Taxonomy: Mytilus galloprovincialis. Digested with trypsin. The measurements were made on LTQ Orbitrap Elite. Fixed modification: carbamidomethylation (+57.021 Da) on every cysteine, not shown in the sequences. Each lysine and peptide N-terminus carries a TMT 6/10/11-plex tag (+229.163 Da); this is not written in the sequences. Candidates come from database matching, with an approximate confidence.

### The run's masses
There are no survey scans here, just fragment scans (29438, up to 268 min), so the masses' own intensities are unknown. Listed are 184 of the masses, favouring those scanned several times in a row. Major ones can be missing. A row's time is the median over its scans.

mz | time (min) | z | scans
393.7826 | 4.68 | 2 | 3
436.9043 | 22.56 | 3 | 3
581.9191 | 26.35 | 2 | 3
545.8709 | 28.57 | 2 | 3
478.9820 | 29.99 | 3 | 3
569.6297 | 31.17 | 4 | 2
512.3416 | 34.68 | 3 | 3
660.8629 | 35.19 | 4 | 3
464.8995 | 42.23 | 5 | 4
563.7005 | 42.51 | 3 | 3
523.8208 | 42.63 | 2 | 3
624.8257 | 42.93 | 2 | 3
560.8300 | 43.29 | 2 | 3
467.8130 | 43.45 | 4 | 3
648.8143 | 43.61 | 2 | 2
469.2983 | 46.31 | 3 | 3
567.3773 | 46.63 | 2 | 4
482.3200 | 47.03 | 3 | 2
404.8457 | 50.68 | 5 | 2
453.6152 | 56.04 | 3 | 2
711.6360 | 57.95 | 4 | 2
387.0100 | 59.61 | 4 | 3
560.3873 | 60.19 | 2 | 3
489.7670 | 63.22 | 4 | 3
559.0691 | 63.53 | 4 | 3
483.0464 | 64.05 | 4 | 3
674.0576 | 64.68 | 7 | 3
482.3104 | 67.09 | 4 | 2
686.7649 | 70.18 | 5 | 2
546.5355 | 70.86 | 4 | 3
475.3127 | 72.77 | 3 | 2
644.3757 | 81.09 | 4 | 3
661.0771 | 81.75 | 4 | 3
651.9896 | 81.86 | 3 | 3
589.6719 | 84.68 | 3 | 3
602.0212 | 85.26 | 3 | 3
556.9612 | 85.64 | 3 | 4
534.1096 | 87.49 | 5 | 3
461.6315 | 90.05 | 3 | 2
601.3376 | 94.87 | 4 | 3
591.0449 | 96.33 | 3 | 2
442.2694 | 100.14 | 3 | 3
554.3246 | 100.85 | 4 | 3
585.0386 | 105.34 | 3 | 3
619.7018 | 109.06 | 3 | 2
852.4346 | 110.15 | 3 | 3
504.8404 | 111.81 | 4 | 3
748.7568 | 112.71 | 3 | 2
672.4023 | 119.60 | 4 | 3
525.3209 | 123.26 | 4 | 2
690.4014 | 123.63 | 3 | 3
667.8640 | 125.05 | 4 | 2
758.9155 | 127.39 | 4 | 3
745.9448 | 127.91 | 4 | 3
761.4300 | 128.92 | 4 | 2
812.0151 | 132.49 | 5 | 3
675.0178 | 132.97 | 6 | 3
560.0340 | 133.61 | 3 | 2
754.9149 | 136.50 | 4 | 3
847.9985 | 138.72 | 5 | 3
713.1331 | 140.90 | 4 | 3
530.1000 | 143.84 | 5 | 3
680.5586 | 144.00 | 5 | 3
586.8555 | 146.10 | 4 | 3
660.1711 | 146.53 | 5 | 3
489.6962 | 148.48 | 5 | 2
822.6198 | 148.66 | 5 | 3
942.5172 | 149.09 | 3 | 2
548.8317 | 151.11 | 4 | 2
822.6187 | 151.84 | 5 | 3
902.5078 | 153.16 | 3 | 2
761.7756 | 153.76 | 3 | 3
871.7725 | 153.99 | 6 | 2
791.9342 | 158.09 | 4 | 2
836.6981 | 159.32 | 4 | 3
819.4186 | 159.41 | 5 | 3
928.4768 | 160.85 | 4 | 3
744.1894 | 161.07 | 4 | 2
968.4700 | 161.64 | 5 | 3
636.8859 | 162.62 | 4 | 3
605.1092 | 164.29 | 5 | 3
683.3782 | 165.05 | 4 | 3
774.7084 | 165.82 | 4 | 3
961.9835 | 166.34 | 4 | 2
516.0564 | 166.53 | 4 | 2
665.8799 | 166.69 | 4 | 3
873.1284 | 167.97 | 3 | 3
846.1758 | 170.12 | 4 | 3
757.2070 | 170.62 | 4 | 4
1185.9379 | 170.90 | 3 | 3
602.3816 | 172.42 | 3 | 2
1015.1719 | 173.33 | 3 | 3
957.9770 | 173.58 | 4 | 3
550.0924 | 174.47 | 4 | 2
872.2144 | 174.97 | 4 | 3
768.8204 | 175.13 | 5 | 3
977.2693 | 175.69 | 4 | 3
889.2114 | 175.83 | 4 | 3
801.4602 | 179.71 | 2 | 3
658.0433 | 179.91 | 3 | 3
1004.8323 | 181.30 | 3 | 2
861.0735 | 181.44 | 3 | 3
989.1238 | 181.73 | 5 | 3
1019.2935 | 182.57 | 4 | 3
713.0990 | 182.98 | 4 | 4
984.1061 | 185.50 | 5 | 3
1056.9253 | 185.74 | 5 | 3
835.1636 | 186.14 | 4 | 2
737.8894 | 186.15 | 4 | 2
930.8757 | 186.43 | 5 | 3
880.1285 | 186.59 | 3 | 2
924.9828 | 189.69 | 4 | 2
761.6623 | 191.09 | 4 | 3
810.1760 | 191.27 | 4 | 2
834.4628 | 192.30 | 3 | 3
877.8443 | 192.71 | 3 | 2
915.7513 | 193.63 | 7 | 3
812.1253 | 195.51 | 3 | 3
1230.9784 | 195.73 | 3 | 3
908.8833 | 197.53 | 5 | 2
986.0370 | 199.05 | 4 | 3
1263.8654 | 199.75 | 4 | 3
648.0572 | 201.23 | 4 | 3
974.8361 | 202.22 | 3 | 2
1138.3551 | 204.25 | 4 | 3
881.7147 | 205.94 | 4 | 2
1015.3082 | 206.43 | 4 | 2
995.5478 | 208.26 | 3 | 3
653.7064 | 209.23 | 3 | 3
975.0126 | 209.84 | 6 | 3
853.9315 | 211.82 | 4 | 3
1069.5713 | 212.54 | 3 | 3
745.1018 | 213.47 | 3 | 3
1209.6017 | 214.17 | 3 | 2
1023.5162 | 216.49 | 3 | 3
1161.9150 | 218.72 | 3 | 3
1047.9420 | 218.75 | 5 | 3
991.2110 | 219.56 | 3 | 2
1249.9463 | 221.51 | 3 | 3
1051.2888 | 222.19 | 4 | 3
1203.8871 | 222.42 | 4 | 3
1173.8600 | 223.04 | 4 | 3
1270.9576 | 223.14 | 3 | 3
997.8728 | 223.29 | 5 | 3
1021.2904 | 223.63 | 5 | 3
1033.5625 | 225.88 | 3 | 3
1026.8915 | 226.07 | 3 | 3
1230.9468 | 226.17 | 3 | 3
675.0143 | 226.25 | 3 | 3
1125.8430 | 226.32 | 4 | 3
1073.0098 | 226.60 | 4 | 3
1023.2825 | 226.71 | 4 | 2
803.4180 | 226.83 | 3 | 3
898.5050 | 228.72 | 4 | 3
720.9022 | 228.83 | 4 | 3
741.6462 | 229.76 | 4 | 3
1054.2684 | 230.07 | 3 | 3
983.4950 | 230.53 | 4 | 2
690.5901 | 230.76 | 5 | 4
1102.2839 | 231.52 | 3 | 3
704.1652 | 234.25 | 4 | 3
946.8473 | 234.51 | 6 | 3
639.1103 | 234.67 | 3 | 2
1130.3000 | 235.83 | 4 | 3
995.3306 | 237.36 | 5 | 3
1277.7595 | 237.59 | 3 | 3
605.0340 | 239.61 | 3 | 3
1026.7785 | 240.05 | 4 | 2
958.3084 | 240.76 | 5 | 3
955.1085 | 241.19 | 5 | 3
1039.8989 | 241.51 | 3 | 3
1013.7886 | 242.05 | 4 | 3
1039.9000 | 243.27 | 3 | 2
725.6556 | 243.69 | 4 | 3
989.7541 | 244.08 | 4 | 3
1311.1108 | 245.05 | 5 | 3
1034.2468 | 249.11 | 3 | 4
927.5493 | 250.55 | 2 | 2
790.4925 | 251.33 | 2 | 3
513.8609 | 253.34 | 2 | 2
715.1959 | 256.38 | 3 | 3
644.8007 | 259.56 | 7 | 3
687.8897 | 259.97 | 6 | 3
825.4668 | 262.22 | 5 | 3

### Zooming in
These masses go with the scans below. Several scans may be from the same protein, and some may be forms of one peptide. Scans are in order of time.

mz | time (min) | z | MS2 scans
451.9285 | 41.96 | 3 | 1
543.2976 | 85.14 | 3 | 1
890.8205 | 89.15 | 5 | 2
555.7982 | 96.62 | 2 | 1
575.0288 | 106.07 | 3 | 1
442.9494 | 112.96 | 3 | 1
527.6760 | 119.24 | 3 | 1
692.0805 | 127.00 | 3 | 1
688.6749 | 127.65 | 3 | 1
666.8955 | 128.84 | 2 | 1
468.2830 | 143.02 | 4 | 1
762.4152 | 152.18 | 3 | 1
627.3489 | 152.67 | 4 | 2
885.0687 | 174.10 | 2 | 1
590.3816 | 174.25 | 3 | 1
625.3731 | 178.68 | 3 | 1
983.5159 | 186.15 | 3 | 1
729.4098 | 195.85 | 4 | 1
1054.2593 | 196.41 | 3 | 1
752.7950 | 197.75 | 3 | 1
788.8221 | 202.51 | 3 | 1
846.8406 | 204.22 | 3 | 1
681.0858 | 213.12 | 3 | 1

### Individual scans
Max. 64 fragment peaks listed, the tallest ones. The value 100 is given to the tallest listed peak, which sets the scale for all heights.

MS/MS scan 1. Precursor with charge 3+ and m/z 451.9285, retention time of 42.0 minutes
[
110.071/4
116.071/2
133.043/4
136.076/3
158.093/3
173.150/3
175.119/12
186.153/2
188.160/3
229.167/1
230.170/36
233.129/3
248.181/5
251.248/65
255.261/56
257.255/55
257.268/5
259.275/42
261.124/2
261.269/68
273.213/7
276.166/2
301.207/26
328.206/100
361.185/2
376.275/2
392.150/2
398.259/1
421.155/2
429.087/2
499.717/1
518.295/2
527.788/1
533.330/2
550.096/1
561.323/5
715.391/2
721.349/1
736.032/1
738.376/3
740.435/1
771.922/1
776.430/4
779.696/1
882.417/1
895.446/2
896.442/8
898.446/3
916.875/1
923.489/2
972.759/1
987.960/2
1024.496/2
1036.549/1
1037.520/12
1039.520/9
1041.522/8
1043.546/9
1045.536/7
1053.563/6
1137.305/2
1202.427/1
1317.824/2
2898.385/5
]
Ranking:
- APYCKTR (90%)
Assigned peaks:
  175.119 y1
  276.166 y2
  1053.563 y6
  301.207 b1
  398.259 b2
  561.323 b3
  721.349 b4
  158.093 y1-NH3
  776.430 y4-NH3
  1036.549 y6-NH3
  273.213 a1
  533.330 a3
  133.043 imm. C(cam)
  136.076 imm. Y
  230.170 cleaved tag

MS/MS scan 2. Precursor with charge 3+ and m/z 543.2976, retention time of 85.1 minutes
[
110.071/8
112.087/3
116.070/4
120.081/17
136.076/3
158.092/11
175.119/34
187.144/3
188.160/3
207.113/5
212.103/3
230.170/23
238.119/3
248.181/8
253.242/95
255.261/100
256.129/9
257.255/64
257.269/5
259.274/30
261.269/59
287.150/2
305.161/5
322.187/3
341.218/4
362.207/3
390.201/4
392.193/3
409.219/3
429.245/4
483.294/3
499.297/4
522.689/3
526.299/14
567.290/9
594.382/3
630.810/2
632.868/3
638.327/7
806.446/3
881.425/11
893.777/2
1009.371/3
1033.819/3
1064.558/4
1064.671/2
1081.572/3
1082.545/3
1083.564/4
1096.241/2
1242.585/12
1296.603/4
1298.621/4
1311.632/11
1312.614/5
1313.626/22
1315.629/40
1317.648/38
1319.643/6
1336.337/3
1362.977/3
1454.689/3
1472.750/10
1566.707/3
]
Ranking:
- CKGWASASFR (90%)
Assigned peaks:
  175.119 y1
  322.187 y2
  409.219 y3
  567.290 y5
  638.327 y6
  881.425 y8
  390.201 b1
  158.092 y1-NH3
  305.161 y2-NH3
  392.193 y3-NH3
  362.207 a1
  112.087 imm. R-NH3
  120.081 imm. F
  230.170 cleaved tag

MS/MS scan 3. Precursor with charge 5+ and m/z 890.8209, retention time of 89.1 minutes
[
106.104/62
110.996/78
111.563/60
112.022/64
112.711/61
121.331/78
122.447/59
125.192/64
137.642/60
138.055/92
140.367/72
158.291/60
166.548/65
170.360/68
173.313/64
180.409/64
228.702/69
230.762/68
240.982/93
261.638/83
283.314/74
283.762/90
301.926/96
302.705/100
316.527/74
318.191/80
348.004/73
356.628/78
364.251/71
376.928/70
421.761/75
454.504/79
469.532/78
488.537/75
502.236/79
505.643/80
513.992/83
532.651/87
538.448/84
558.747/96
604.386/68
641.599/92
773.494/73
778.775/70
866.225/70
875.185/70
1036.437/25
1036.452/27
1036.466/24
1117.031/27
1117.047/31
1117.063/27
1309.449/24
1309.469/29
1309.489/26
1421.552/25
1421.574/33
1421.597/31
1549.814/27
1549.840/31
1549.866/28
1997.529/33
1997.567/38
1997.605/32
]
Ranking: none found

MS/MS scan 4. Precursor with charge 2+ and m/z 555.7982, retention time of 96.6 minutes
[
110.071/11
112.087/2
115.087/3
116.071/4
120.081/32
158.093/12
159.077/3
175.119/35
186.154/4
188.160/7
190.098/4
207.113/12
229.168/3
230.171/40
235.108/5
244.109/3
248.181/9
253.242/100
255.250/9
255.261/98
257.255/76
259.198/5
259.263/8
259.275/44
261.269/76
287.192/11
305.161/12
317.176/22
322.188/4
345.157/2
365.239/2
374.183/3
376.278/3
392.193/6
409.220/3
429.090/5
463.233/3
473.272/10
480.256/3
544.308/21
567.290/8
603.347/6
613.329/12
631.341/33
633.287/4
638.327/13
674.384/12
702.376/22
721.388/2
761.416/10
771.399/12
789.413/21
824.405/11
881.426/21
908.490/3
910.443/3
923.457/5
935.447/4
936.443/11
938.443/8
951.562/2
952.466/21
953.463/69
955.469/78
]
Relative to scan 2, this peptide measures about 517.29 Da lighter. Shared peaks include that scan's y1, y2, y3, y5 and y6.
Ranking:
- GWASASFR (99%)
Assigned peaks:
  175.119 y1
  322.188 y2
  409.220 y3
  480.256 y4
  567.290 y5
  638.327 y6
  824.405 y7
  287.192 b1
  473.272 b2
  544.308 b3
  631.341 b4
  702.376 b5
  789.413 b6
  158.093 y1-NH3
  305.161 y2-NH3
  392.193 y3-NH3
  463.233 y4-NH3
  613.329 b4-H2O
  771.399 b6-H2O
  259.198 a1
  603.347 a4
  674.384 a5
  761.416 a6
  345.157 int. WAS
  112.087 imm. R-NH3
  120.081 imm. F
  230.171 cleaved tag

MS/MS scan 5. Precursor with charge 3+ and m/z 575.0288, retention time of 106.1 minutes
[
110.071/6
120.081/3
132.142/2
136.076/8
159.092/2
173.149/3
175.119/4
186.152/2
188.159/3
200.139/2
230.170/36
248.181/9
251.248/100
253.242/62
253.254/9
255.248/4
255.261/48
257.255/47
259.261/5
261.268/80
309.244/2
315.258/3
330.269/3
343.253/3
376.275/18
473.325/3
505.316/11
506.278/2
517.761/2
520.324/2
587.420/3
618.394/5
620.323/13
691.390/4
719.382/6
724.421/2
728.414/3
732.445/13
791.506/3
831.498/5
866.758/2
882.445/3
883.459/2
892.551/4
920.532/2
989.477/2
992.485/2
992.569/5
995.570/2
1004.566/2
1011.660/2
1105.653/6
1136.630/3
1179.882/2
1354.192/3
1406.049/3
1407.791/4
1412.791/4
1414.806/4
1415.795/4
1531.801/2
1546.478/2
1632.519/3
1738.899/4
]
Ranking:
- KGFTVNIEK (90%)
Assigned peaks:
  376.275 y1
  505.316 y2
  618.394 y3
  732.445 y4
  831.498 y5
  1136.630 y8
  587.420 b1
  791.506 b3
  892.551 b4
  1105.653 b6
  120.081 imm. F

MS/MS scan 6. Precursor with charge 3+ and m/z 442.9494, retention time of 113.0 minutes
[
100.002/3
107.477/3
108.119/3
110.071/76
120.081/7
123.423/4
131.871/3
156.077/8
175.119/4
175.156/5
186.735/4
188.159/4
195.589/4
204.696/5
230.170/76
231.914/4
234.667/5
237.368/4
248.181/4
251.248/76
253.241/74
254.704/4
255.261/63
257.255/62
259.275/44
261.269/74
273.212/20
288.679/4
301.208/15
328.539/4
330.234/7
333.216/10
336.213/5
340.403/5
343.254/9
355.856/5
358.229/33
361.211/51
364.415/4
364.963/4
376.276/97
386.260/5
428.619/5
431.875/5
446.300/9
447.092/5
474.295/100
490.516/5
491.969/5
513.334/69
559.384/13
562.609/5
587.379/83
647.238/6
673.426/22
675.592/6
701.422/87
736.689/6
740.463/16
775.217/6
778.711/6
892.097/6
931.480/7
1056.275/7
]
Ranking:
- MLLNLHK (85%)
Assigned peaks:
  376.276 y1
  513.334 y2
  740.463 y4
  361.211 b1
  474.295 b2
  587.379 b3
  701.422 b4
  333.216 a1
  446.300 a2
  559.384 a3
  673.426 a4
  110.071 imm. H
  230.170 cleaved tag

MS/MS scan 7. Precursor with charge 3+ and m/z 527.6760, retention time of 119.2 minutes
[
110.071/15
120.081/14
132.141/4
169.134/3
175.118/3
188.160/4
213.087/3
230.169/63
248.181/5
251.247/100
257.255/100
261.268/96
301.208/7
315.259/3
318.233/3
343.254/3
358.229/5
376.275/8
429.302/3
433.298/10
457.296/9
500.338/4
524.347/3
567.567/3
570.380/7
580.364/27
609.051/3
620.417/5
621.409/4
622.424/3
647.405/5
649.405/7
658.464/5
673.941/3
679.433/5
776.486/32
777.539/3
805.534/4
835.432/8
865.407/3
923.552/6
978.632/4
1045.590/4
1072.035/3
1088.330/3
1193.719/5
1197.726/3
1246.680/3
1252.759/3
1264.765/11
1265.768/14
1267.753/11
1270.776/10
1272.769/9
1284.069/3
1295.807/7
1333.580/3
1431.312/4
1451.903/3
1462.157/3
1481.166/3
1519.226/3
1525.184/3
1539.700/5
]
Ranking:
- AKFPVFGK (99%)
Assigned peaks:
  376.275 y1
  433.298 y2
  580.364 y3
  679.433 y4
  776.486 y5
  923.552 y6
  301.208 b1
  658.464 b2
  805.534 b3
  777.539 a3
  120.081 imm. F
  230.169 cleaved tag

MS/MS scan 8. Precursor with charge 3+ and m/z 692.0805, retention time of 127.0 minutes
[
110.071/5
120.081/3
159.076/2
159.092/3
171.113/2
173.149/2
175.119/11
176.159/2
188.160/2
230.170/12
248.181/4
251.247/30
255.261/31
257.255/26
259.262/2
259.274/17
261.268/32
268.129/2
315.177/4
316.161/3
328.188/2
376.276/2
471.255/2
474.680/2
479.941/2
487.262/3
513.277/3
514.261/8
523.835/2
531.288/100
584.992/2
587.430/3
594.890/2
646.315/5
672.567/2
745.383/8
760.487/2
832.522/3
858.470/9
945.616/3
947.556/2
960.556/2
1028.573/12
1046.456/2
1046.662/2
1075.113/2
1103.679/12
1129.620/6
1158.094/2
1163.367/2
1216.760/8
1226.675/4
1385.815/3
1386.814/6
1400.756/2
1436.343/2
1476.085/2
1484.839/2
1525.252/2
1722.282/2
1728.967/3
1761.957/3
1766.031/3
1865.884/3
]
Ranking:
- KSTGLTGLLVDPTSAR (99%)
Assigned peaks:
  175.119 y1
  531.288 y5
  646.315 y6
  745.383 y7
  858.470 y8
  1028.573 y10
  1129.620 y11
  1400.756 y14
  587.430 b1
  832.522 b4
  945.616 b5
  1046.662 b6
  523.835 b6++
  1103.679 b7
  1216.760 b8
  315.177 y3-H2O
  316.161 y3-NH3
  513.277 y5-H2O
  514.261 y5-NH3
  159.076 int. TG
  171.113 int. GL
  328.188 int. LVD
  230.170 cleaved tag

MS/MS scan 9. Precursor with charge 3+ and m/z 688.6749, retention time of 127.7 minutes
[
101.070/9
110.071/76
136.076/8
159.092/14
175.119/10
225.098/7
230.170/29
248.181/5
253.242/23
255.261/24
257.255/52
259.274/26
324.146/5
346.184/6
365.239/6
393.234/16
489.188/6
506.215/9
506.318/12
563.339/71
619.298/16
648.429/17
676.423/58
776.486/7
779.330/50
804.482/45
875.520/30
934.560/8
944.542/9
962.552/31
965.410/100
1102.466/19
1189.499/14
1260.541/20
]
Ranking:
- YLGLQASHWCLCGNR (99%)
Assigned peaks:
  175.119 y1
  346.184 y3
  506.215 y4
  619.298 y5
  779.330 y6
  965.410 y7
  1102.466 y8
  1189.499 y9
  1260.541 y10
  393.234 b1
  506.318 b2
  563.339 b3
  676.423 b4
  804.482 b5
  875.520 b6
  962.552 b7
  489.188 y4-NH3
  944.542 b7-H2O
  365.239 a1
  648.429 a4
  776.486 a5
  934.560 a7
  225.098 int. SH
  324.146 int. HW
  101.070 imm. Q
  110.071 imm. H
  136.076 imm. Y
  159.092 imm. W
  230.170 cleaved tag

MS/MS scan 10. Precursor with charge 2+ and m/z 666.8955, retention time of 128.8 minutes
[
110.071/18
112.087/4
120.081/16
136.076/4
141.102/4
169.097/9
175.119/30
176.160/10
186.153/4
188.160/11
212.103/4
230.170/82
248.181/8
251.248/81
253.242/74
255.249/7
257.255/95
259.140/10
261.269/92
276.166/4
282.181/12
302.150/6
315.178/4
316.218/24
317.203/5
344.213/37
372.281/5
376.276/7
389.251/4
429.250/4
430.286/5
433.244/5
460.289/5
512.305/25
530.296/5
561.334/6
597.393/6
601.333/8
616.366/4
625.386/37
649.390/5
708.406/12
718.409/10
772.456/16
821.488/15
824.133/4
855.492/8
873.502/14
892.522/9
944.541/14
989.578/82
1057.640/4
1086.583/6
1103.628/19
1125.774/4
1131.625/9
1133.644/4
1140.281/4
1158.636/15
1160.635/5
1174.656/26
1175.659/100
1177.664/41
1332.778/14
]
Ranking:
- NPAIFTAITR (99%)
Assigned peaks:
  175.119 y1
  276.166 y2
  389.251 y3
  460.289 y4
  561.334 y5
  708.406 y6
  821.488 y7
  892.522 y8
  989.578 y9
  344.213 b1
  512.305 b3
  625.386 b4
  772.456 b5
  873.502 b6
  944.541 b7
  259.140 y2-NH3
  855.492 b6-H2O
  316.218 a1
  597.393 a4
  1332.778 parent
  282.181 int. PAI
  429.250 int. PAIF
  433.244 int. AIFT
  530.296 int. PAIFT
  601.333 int. PAIFTA
  112.087 imm. R-NH3
  120.081 imm. F
  230.170 cleaved tag

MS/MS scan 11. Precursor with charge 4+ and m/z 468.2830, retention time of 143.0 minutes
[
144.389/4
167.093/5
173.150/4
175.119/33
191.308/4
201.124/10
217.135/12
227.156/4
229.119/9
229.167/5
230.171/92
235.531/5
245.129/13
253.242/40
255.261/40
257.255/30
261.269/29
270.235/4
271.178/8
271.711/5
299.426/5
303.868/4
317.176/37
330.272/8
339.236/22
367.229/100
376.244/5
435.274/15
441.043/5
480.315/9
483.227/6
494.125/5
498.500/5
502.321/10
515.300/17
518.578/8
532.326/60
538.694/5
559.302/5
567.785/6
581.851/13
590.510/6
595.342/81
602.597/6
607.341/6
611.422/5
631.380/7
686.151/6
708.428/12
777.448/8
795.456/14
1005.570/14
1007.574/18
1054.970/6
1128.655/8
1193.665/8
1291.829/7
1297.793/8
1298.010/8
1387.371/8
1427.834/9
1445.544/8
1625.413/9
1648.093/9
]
Ranking:
- HLDLSWKPFLR (99%)
Assigned peaks:
  175.119 y1
  435.274 y3
  532.326 y4
  581.851 y7++
  367.229 b1
  480.315 b2
  595.342 b3
  708.428 b4
  795.456 b5
  271.178 y2-NH3
  515.300 y4-NH3
  777.448 b5-H2O
  339.236 a1
  201.124 int. LS
  217.135 int. PF-CO
  229.119 int. LD
  245.129 int. PF
  631.380 int. SWK
  230.171 cleaved tag

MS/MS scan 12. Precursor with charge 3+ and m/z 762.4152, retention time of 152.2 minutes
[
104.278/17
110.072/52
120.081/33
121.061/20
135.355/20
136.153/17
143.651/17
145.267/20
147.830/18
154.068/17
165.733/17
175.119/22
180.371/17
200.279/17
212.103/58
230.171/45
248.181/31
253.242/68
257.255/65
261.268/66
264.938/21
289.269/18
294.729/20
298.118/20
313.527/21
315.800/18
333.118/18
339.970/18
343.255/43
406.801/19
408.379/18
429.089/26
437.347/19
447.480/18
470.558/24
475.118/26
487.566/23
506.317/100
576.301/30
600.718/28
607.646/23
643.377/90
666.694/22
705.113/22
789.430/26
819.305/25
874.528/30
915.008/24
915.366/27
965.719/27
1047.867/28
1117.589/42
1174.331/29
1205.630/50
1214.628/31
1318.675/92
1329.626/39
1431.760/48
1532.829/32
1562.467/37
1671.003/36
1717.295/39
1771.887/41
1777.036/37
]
Ranking:
- IYHPNINSSGAICLDILR (90%)
Assigned peaks:
  175.119 y1
  789.430 y6
  1318.675 y12
  1431.760 y13
  343.255 b1
  506.317 b2
  643.377 b3
  576.301 b8-NH3++
  110.072 imm. H
  230.171 cleaved tag

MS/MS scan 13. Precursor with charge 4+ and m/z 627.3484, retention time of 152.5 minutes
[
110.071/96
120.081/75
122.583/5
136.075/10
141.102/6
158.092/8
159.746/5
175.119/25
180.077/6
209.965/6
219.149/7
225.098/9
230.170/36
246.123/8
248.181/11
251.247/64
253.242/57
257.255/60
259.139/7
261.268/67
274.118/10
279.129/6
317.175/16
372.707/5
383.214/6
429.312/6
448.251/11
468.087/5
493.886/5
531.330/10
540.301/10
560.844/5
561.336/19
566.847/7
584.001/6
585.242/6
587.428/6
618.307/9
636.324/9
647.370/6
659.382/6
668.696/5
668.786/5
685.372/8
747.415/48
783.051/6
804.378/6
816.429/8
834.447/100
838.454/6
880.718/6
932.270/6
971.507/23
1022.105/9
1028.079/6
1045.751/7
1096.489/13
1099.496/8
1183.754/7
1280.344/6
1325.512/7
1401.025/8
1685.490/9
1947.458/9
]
Ranking:
- KQFAQAANAFHSWLTATR (99%)
Assigned peaks:
  175.119 y1
  448.251 y4
  561.336 y5
  747.415 y6
  834.447 y7
  971.507 y8
  587.428 b1
  531.330 b5++
  566.847 b6++
  659.382 b8++
  158.092 y1-NH3
  259.139 y2-NH3
  816.429 y7-H2O
  225.098 int. HS
  246.123 int. SW-CO
  274.118 int. SW
  110.071 imm. H
  120.081 imm. F
  230.170 cleaved tag

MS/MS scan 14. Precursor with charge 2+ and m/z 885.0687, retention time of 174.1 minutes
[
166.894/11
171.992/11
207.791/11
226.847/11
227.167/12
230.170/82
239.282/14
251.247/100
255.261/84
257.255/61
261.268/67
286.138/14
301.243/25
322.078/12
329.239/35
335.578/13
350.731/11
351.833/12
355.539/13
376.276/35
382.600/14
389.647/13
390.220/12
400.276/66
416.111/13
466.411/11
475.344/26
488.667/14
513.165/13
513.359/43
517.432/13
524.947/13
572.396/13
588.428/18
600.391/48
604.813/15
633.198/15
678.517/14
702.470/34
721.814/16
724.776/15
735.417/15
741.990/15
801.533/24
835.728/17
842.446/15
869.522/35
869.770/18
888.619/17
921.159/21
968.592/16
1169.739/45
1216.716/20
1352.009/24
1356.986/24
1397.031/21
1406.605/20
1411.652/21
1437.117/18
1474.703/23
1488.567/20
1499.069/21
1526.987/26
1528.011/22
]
Ranking:
- VAISPTAVVNLVK (99%)
Assigned peaks:
  376.276 y1
  475.344 y2
  588.428 y3
  702.470 y4
  801.533 y5
  1169.739 y9
  329.239 b1
  400.276 b2
  513.359 b3
  600.391 b4
  869.522 b7
  968.592 b8
  301.243 a1
  572.396 a4
  286.138 int. SPT
  230.170 cleaved tag

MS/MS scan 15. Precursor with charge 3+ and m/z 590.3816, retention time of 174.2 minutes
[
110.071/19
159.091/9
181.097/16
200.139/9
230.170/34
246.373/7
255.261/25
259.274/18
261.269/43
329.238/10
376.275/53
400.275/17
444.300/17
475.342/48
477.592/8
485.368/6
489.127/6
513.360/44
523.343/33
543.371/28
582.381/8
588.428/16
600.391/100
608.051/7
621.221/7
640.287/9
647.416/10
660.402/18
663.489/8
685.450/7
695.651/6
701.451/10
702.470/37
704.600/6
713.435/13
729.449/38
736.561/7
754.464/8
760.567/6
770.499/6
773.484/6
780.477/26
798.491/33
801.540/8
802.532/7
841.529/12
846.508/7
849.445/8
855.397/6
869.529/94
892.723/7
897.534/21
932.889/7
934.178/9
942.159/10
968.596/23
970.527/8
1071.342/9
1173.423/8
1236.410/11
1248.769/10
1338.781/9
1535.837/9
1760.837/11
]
Same neutral mass as scan 14, in a different charge state and at about the same time. Shared peaks include scan 14's b4, b7, b8, y1, y2, y3, y4 and y5.
Ranking:
- VAISPTAVVNLVK (99%)
Assigned peaks:
  376.275 y1
  475.342 y2
  588.428 y3
  702.470 y4
  801.540 y5
  329.238 b1
  400.275 b2
  513.360 b3
  600.391 b4
  798.491 b6
  869.529 b7
  968.596 b8
  685.450 y4-NH3
  582.381 b4-H2O
  780.477 b6-H2O
  485.368 a3
  770.499 a6
  841.529 a7
  230.170 cleaved tag

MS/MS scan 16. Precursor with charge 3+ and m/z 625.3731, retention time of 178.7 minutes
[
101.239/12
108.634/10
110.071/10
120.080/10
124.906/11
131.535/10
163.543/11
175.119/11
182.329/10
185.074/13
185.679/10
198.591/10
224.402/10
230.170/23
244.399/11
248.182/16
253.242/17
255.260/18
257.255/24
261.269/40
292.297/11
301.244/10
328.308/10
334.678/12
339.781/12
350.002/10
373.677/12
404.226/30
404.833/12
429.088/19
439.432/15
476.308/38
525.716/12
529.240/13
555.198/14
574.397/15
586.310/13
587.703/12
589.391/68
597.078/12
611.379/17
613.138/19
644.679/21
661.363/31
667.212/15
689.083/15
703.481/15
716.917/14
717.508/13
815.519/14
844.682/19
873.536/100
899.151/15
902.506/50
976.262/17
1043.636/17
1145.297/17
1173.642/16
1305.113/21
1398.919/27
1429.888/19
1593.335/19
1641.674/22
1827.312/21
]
Ranking:
- VFIIGGGVAGLSAVGTAR (90%)
Assigned peaks:
  175.119 y1
  404.226 y4
  661.363 y7
  902.506 y10
  476.308 b2
  589.391 b3
  873.536 b7
  1043.636 b9
  301.244 a1
  120.080 imm. F
  230.170 cleaved tag

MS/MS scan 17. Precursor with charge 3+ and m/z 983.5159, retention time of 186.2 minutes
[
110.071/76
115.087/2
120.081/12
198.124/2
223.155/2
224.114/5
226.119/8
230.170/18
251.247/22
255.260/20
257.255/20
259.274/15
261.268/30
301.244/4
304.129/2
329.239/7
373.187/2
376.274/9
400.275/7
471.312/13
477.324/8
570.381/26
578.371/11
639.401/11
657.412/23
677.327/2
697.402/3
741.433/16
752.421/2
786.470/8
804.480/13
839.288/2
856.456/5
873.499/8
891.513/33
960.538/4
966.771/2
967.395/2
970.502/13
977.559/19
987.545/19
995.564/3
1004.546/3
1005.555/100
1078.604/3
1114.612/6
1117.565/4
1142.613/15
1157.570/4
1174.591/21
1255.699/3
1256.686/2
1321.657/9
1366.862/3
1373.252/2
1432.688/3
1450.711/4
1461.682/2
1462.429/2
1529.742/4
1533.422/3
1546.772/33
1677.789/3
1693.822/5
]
Ranking:
- VAAVSFSNHLFPQFGFNDYTTK (99%)
Assigned peaks:
  376.274 y1
  477.324 y2
  578.371 y3
  741.433 y4
  856.456 y5
  970.502 y6
  1117.565 y7
  1174.591 y8
  1321.657 y9
  1546.772 y11
  329.239 b1
  400.275 b2
  471.312 b3
  570.381 b4
  657.412 b5
  804.480 b6
  891.513 b7
  1005.555 b8
  1142.613 b9
  1255.699 b10
  1157.570 y8-NH3
  1432.688 y10-NH3
  1529.742 y11-NH3
  639.401 b5-H2O
  786.470 b6-H2O
  873.499 b7-H2O
  987.545 b8-H2O
  301.244 a1
  977.559 a8
  1114.612 a9
  198.124 int. PQ-CO
  226.119 int. PQ
  373.187 int. FPQ
  110.071 imm. H
  120.081 imm. F
  230.170 cleaved tag

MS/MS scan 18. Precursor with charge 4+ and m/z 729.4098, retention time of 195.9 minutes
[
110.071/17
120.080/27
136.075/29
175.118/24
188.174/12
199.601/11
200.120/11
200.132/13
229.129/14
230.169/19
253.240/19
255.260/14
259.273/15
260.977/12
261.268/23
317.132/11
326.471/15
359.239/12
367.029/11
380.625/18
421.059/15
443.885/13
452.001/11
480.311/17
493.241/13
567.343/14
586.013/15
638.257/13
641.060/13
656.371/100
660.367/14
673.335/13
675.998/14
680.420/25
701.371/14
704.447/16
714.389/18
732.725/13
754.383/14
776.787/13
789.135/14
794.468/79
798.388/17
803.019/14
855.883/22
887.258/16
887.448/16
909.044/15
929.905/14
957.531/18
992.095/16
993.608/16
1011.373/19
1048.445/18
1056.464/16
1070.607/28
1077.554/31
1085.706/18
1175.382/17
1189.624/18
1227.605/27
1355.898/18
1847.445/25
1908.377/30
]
Ranking:
- LHSLNYLLFAIGVGPYRDPAELAR (90%)
Assigned peaks:
  175.118 y1
  359.239 y3
  656.371 y6
  480.311 b2
  567.343 b3
  680.420 b4
  794.468 b5
  957.531 b6
  1070.607 b7
  229.129 y2-NH3
  1227.605 y11-NH3
  110.071 imm. H
  120.080 imm. F
  136.075 imm. Y
  230.169 cleaved tag

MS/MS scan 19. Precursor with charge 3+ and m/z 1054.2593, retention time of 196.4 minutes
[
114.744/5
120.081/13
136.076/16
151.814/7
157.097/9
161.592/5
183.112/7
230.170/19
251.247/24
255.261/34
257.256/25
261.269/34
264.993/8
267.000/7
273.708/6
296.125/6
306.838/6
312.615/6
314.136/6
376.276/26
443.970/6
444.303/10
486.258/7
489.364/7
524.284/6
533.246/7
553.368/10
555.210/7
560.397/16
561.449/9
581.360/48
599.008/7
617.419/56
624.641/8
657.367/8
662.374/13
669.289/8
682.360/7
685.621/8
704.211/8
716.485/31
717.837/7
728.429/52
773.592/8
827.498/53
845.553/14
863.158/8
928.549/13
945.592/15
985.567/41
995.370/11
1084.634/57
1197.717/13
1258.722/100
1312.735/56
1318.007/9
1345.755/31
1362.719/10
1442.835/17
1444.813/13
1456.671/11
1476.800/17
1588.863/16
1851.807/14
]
Ranking:
- TLHFVTGVIDYLQVSPSETQVGALK (99%)
Assigned peaks:
  376.276 y1
  489.364 y2
  560.397 y3
  617.419 y4
  716.485 y5
  945.592 y7
  1258.722 y10
  1345.755 y11
  1444.813 y12
  444.303 b2
  581.360 b3
  728.429 b4
  827.498 b5
  928.549 b6
  985.567 b7
  1084.634 b8
  1197.717 b9
  1312.735 b10
  553.368 a3
  157.097 int. GV
  296.125 int. PSE-H2O
  314.136 int. PSE
  120.081 imm. F
  136.076 imm. Y
  230.170 cleaved tag

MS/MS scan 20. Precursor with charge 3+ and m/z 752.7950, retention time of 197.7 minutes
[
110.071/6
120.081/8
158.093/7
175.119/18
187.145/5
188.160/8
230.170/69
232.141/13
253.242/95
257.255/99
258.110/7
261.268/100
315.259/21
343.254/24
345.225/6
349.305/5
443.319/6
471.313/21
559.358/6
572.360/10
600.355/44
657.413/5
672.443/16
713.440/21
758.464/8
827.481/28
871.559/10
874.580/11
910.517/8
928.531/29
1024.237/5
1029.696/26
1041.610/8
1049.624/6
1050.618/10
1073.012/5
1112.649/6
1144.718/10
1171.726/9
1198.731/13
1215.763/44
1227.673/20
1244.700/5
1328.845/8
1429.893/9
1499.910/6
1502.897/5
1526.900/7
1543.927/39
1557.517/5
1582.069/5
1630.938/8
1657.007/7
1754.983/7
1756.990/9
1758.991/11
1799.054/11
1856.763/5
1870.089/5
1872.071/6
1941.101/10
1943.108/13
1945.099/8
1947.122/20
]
Ranking:
- LQELNTIADKLTILGR (99%)
Assigned peaks:
  175.119 y1
  232.141 y2
  345.225 y3
  559.358 y5
  672.443 y6
  1029.696 y7
  1144.718 y8
  1215.763 y9
  1328.845 y10
  1429.893 y11
  1543.927 y12
  1657.007 y13
  343.254 b1
  471.313 b2
  600.355 b3
  713.440 b4
  827.481 b5
  928.531 b6
  1041.610 b7
  1112.649 b8
  1227.673 b9
  1799.054 b12
  158.093 y1-NH3
  1198.731 y9-NH3
  1526.900 y12-NH3
  910.517 b6-H2O
  315.259 a1
  443.319 a2
  572.360 a3
  258.110 int. QE
  657.413 int. IADK
  230.170 cleaved tag

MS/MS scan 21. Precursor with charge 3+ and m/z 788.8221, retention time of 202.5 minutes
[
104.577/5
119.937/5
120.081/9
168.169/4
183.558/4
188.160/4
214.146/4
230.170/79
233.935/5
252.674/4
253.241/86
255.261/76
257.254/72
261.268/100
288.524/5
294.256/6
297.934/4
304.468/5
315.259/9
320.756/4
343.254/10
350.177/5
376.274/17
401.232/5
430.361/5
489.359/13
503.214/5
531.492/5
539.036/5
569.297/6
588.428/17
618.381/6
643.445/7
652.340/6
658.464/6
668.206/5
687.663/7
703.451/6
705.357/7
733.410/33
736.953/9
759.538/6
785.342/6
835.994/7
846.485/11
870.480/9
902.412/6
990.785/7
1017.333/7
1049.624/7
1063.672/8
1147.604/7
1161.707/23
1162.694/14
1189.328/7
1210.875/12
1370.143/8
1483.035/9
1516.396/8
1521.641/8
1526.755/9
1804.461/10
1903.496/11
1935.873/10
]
Ranking:
- LFQDIKPFTLDVLK (99%)
Assigned peaks:
  376.274 y1
  489.359 y2
  588.428 y3
  703.451 y4
  1161.707 y8
  343.254 b1
  618.381 b3
  733.410 b4
  846.485 b5
  315.259 a1
  120.081 imm. F
  230.170 cleaved tag

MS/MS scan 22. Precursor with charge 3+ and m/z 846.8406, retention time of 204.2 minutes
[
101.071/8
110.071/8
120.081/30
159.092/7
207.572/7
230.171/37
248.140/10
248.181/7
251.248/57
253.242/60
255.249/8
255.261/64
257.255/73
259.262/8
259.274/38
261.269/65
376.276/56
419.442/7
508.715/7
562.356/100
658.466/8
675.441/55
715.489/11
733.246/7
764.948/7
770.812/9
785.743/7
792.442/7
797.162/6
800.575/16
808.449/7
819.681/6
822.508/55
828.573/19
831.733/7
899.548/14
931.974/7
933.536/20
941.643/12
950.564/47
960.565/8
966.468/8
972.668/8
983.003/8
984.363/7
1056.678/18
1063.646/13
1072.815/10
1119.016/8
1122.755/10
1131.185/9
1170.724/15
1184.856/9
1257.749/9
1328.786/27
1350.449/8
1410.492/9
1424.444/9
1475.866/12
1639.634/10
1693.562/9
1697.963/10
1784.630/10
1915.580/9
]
Ranking:
- KAGLIDNSAFLQFIWK (99%)
Assigned peaks:
  376.276 y1
  562.356 y2
  675.441 y3
  822.508 y4
  950.564 y5
  1063.646 y6
  658.466 b2
  715.489 b3
  828.573 b4
  941.643 b5
  1056.678 b6
  1170.724 b7
  1257.749 b8
  1328.786 b9
  1475.866 b10
  933.536 y5-NH3
  800.575 a4
  101.071 imm. Q
  120.081 imm. F
  159.092 imm. W
  230.171 cleaved tag

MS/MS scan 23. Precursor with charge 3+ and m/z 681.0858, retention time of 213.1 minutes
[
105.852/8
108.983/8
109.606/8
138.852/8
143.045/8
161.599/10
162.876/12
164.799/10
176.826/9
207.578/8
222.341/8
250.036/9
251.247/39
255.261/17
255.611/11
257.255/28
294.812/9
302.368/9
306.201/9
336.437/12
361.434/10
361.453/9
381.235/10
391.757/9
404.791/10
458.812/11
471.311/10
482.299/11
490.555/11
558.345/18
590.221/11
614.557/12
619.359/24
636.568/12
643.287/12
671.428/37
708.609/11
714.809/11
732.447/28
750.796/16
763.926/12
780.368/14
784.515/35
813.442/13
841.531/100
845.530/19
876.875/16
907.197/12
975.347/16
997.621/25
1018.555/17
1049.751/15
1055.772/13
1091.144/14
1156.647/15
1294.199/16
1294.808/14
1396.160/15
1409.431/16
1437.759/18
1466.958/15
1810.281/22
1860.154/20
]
Ranking:
- LQSLLGVGQALIDQK (99%)
Assigned peaks:
  619.359 y3
  732.447 y4
  845.530 y5
  471.311 b2
  558.345 b3
  671.428 b4
  784.515 b5
  841.531 b6
  997.621 b8

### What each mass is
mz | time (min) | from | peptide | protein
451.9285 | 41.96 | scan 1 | APYCKTR | VWFA domain-containing protein (A0A8B6CB10)
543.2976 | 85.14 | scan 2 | CKGWASASFR | Uncharacterized protein (A0A8B6DIT9)
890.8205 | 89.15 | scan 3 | unknown | -
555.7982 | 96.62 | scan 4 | GWASASFR | Uncharacterized protein (A0A8B6DIT9)
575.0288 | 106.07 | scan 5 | KGFTVNIEK | NAD(P) transhydrogenase, mitochondrial (A0A8B6HSX3)
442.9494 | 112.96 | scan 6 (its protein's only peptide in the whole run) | MLLNLHK | 26S proteasome non-ATPase regulatory subunit 14 (A0A8B6D262) (rests on one peptide)
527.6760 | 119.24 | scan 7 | AKFPVFGK | Glutathione peroxidase (A0A8B6CXK4)
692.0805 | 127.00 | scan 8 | KSTGLTGLLVDPTSAR | NADH dehydrogenase (Ubiquinone) 1 alpha subcomplex subunit 5 (A0A8B6FVU5)
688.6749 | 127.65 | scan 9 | YLGLQASHWCLCGNR | WSC domain-containing protein (A0A8B6EF31)
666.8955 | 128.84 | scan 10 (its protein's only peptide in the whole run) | NPAIFTAITR | PID domain-containing protein (A0A8B6CF89) (rests on one peptide)
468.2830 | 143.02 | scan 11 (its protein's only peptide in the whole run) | HLDLSWKPFLR | WD repeat-containing protein 63 (A0A8B6FPZ4) (rests on one peptide)
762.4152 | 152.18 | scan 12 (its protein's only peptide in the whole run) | IYHPNINSSGAICLDILR | Ubiquitin-conjugating enzyme E2 D (A0A8B6EPA5) (rests on one peptide)
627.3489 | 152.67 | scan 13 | KQFAQAANAFHSWLTATR | Spectrin alpha (A0A8B6D810)
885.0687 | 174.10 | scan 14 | VAISPTAVVNLVK | NAD(P) transhydrogenase, mitochondrial (A0A8B6HSX3)
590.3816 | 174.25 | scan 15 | VAISPTAVVNLVK | NAD(P) transhydrogenase, mitochondrial (A0A8B6HSX3)
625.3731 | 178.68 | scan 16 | VFIIGGGVAGLSAVGTAR | NAD(P) transhydrogenase, mitochondrial (A0A8B6HSX3)
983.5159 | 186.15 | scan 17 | VAAVSFSNHLFPQFGFNDYTTK | VWFA domain-containing protein (A0A8B6CB10)
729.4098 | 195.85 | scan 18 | LHSLNYLLFAIGVGPYRDPAELAR | VWFA domain-containing protein (A0A8B6CB10)
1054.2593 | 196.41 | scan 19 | TLHFVTGVIDYLQVSPSETQVGALK | VWFA domain-containing protein (A0A8B6CB10)
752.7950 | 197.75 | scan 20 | LQELNTIADKLTILGR | Spectrin alpha (A0A8B6D810)
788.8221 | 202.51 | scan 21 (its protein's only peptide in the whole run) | LFQDIKPFTLDVLK | Retinol-binding protein 4 (A0A8B6BQI5) (rests on one peptide)
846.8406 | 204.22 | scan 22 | KAGLIDNSAFLQFIWK | Spectrin alpha (A0A8B6D810)
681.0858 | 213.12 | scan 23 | LQSLLGVGQALIDQK | Spectrin alpha (A0A8B6D810)

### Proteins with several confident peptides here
- Scans 1, 17, 18 and 19: 4 peptides of VWFA domain-containing protein (MGAL_10B052808, A0A8B6CB10). These scans cover residues 29-35, 76-97, 281-305 and 388-411 of its 443 residues.
- Scans 2 and 4: 2 peptides of Uncharacterized protein (MGAL_10B072223, A0A8B6DIT9). These scans cover residues 37-46 of its 177 residues.
- Scans 5, 14, 15 and 16: 3 peptides of NAD(P) transhydrogenase, mitochondrial (MGAL_10B079845, A0A8B6HSX3). These scans cover residues 67-88 and 219-236 of its 1068 residues.
- Scans 13, 20, 22 and 23: 4 peptides of Spectrin alpha (MGAL_10B045158, A0A8B6D810). These scans cover residues 1141-1156, 1563-1577, 1926-1941 and 2165-2182 of its 2423 residues.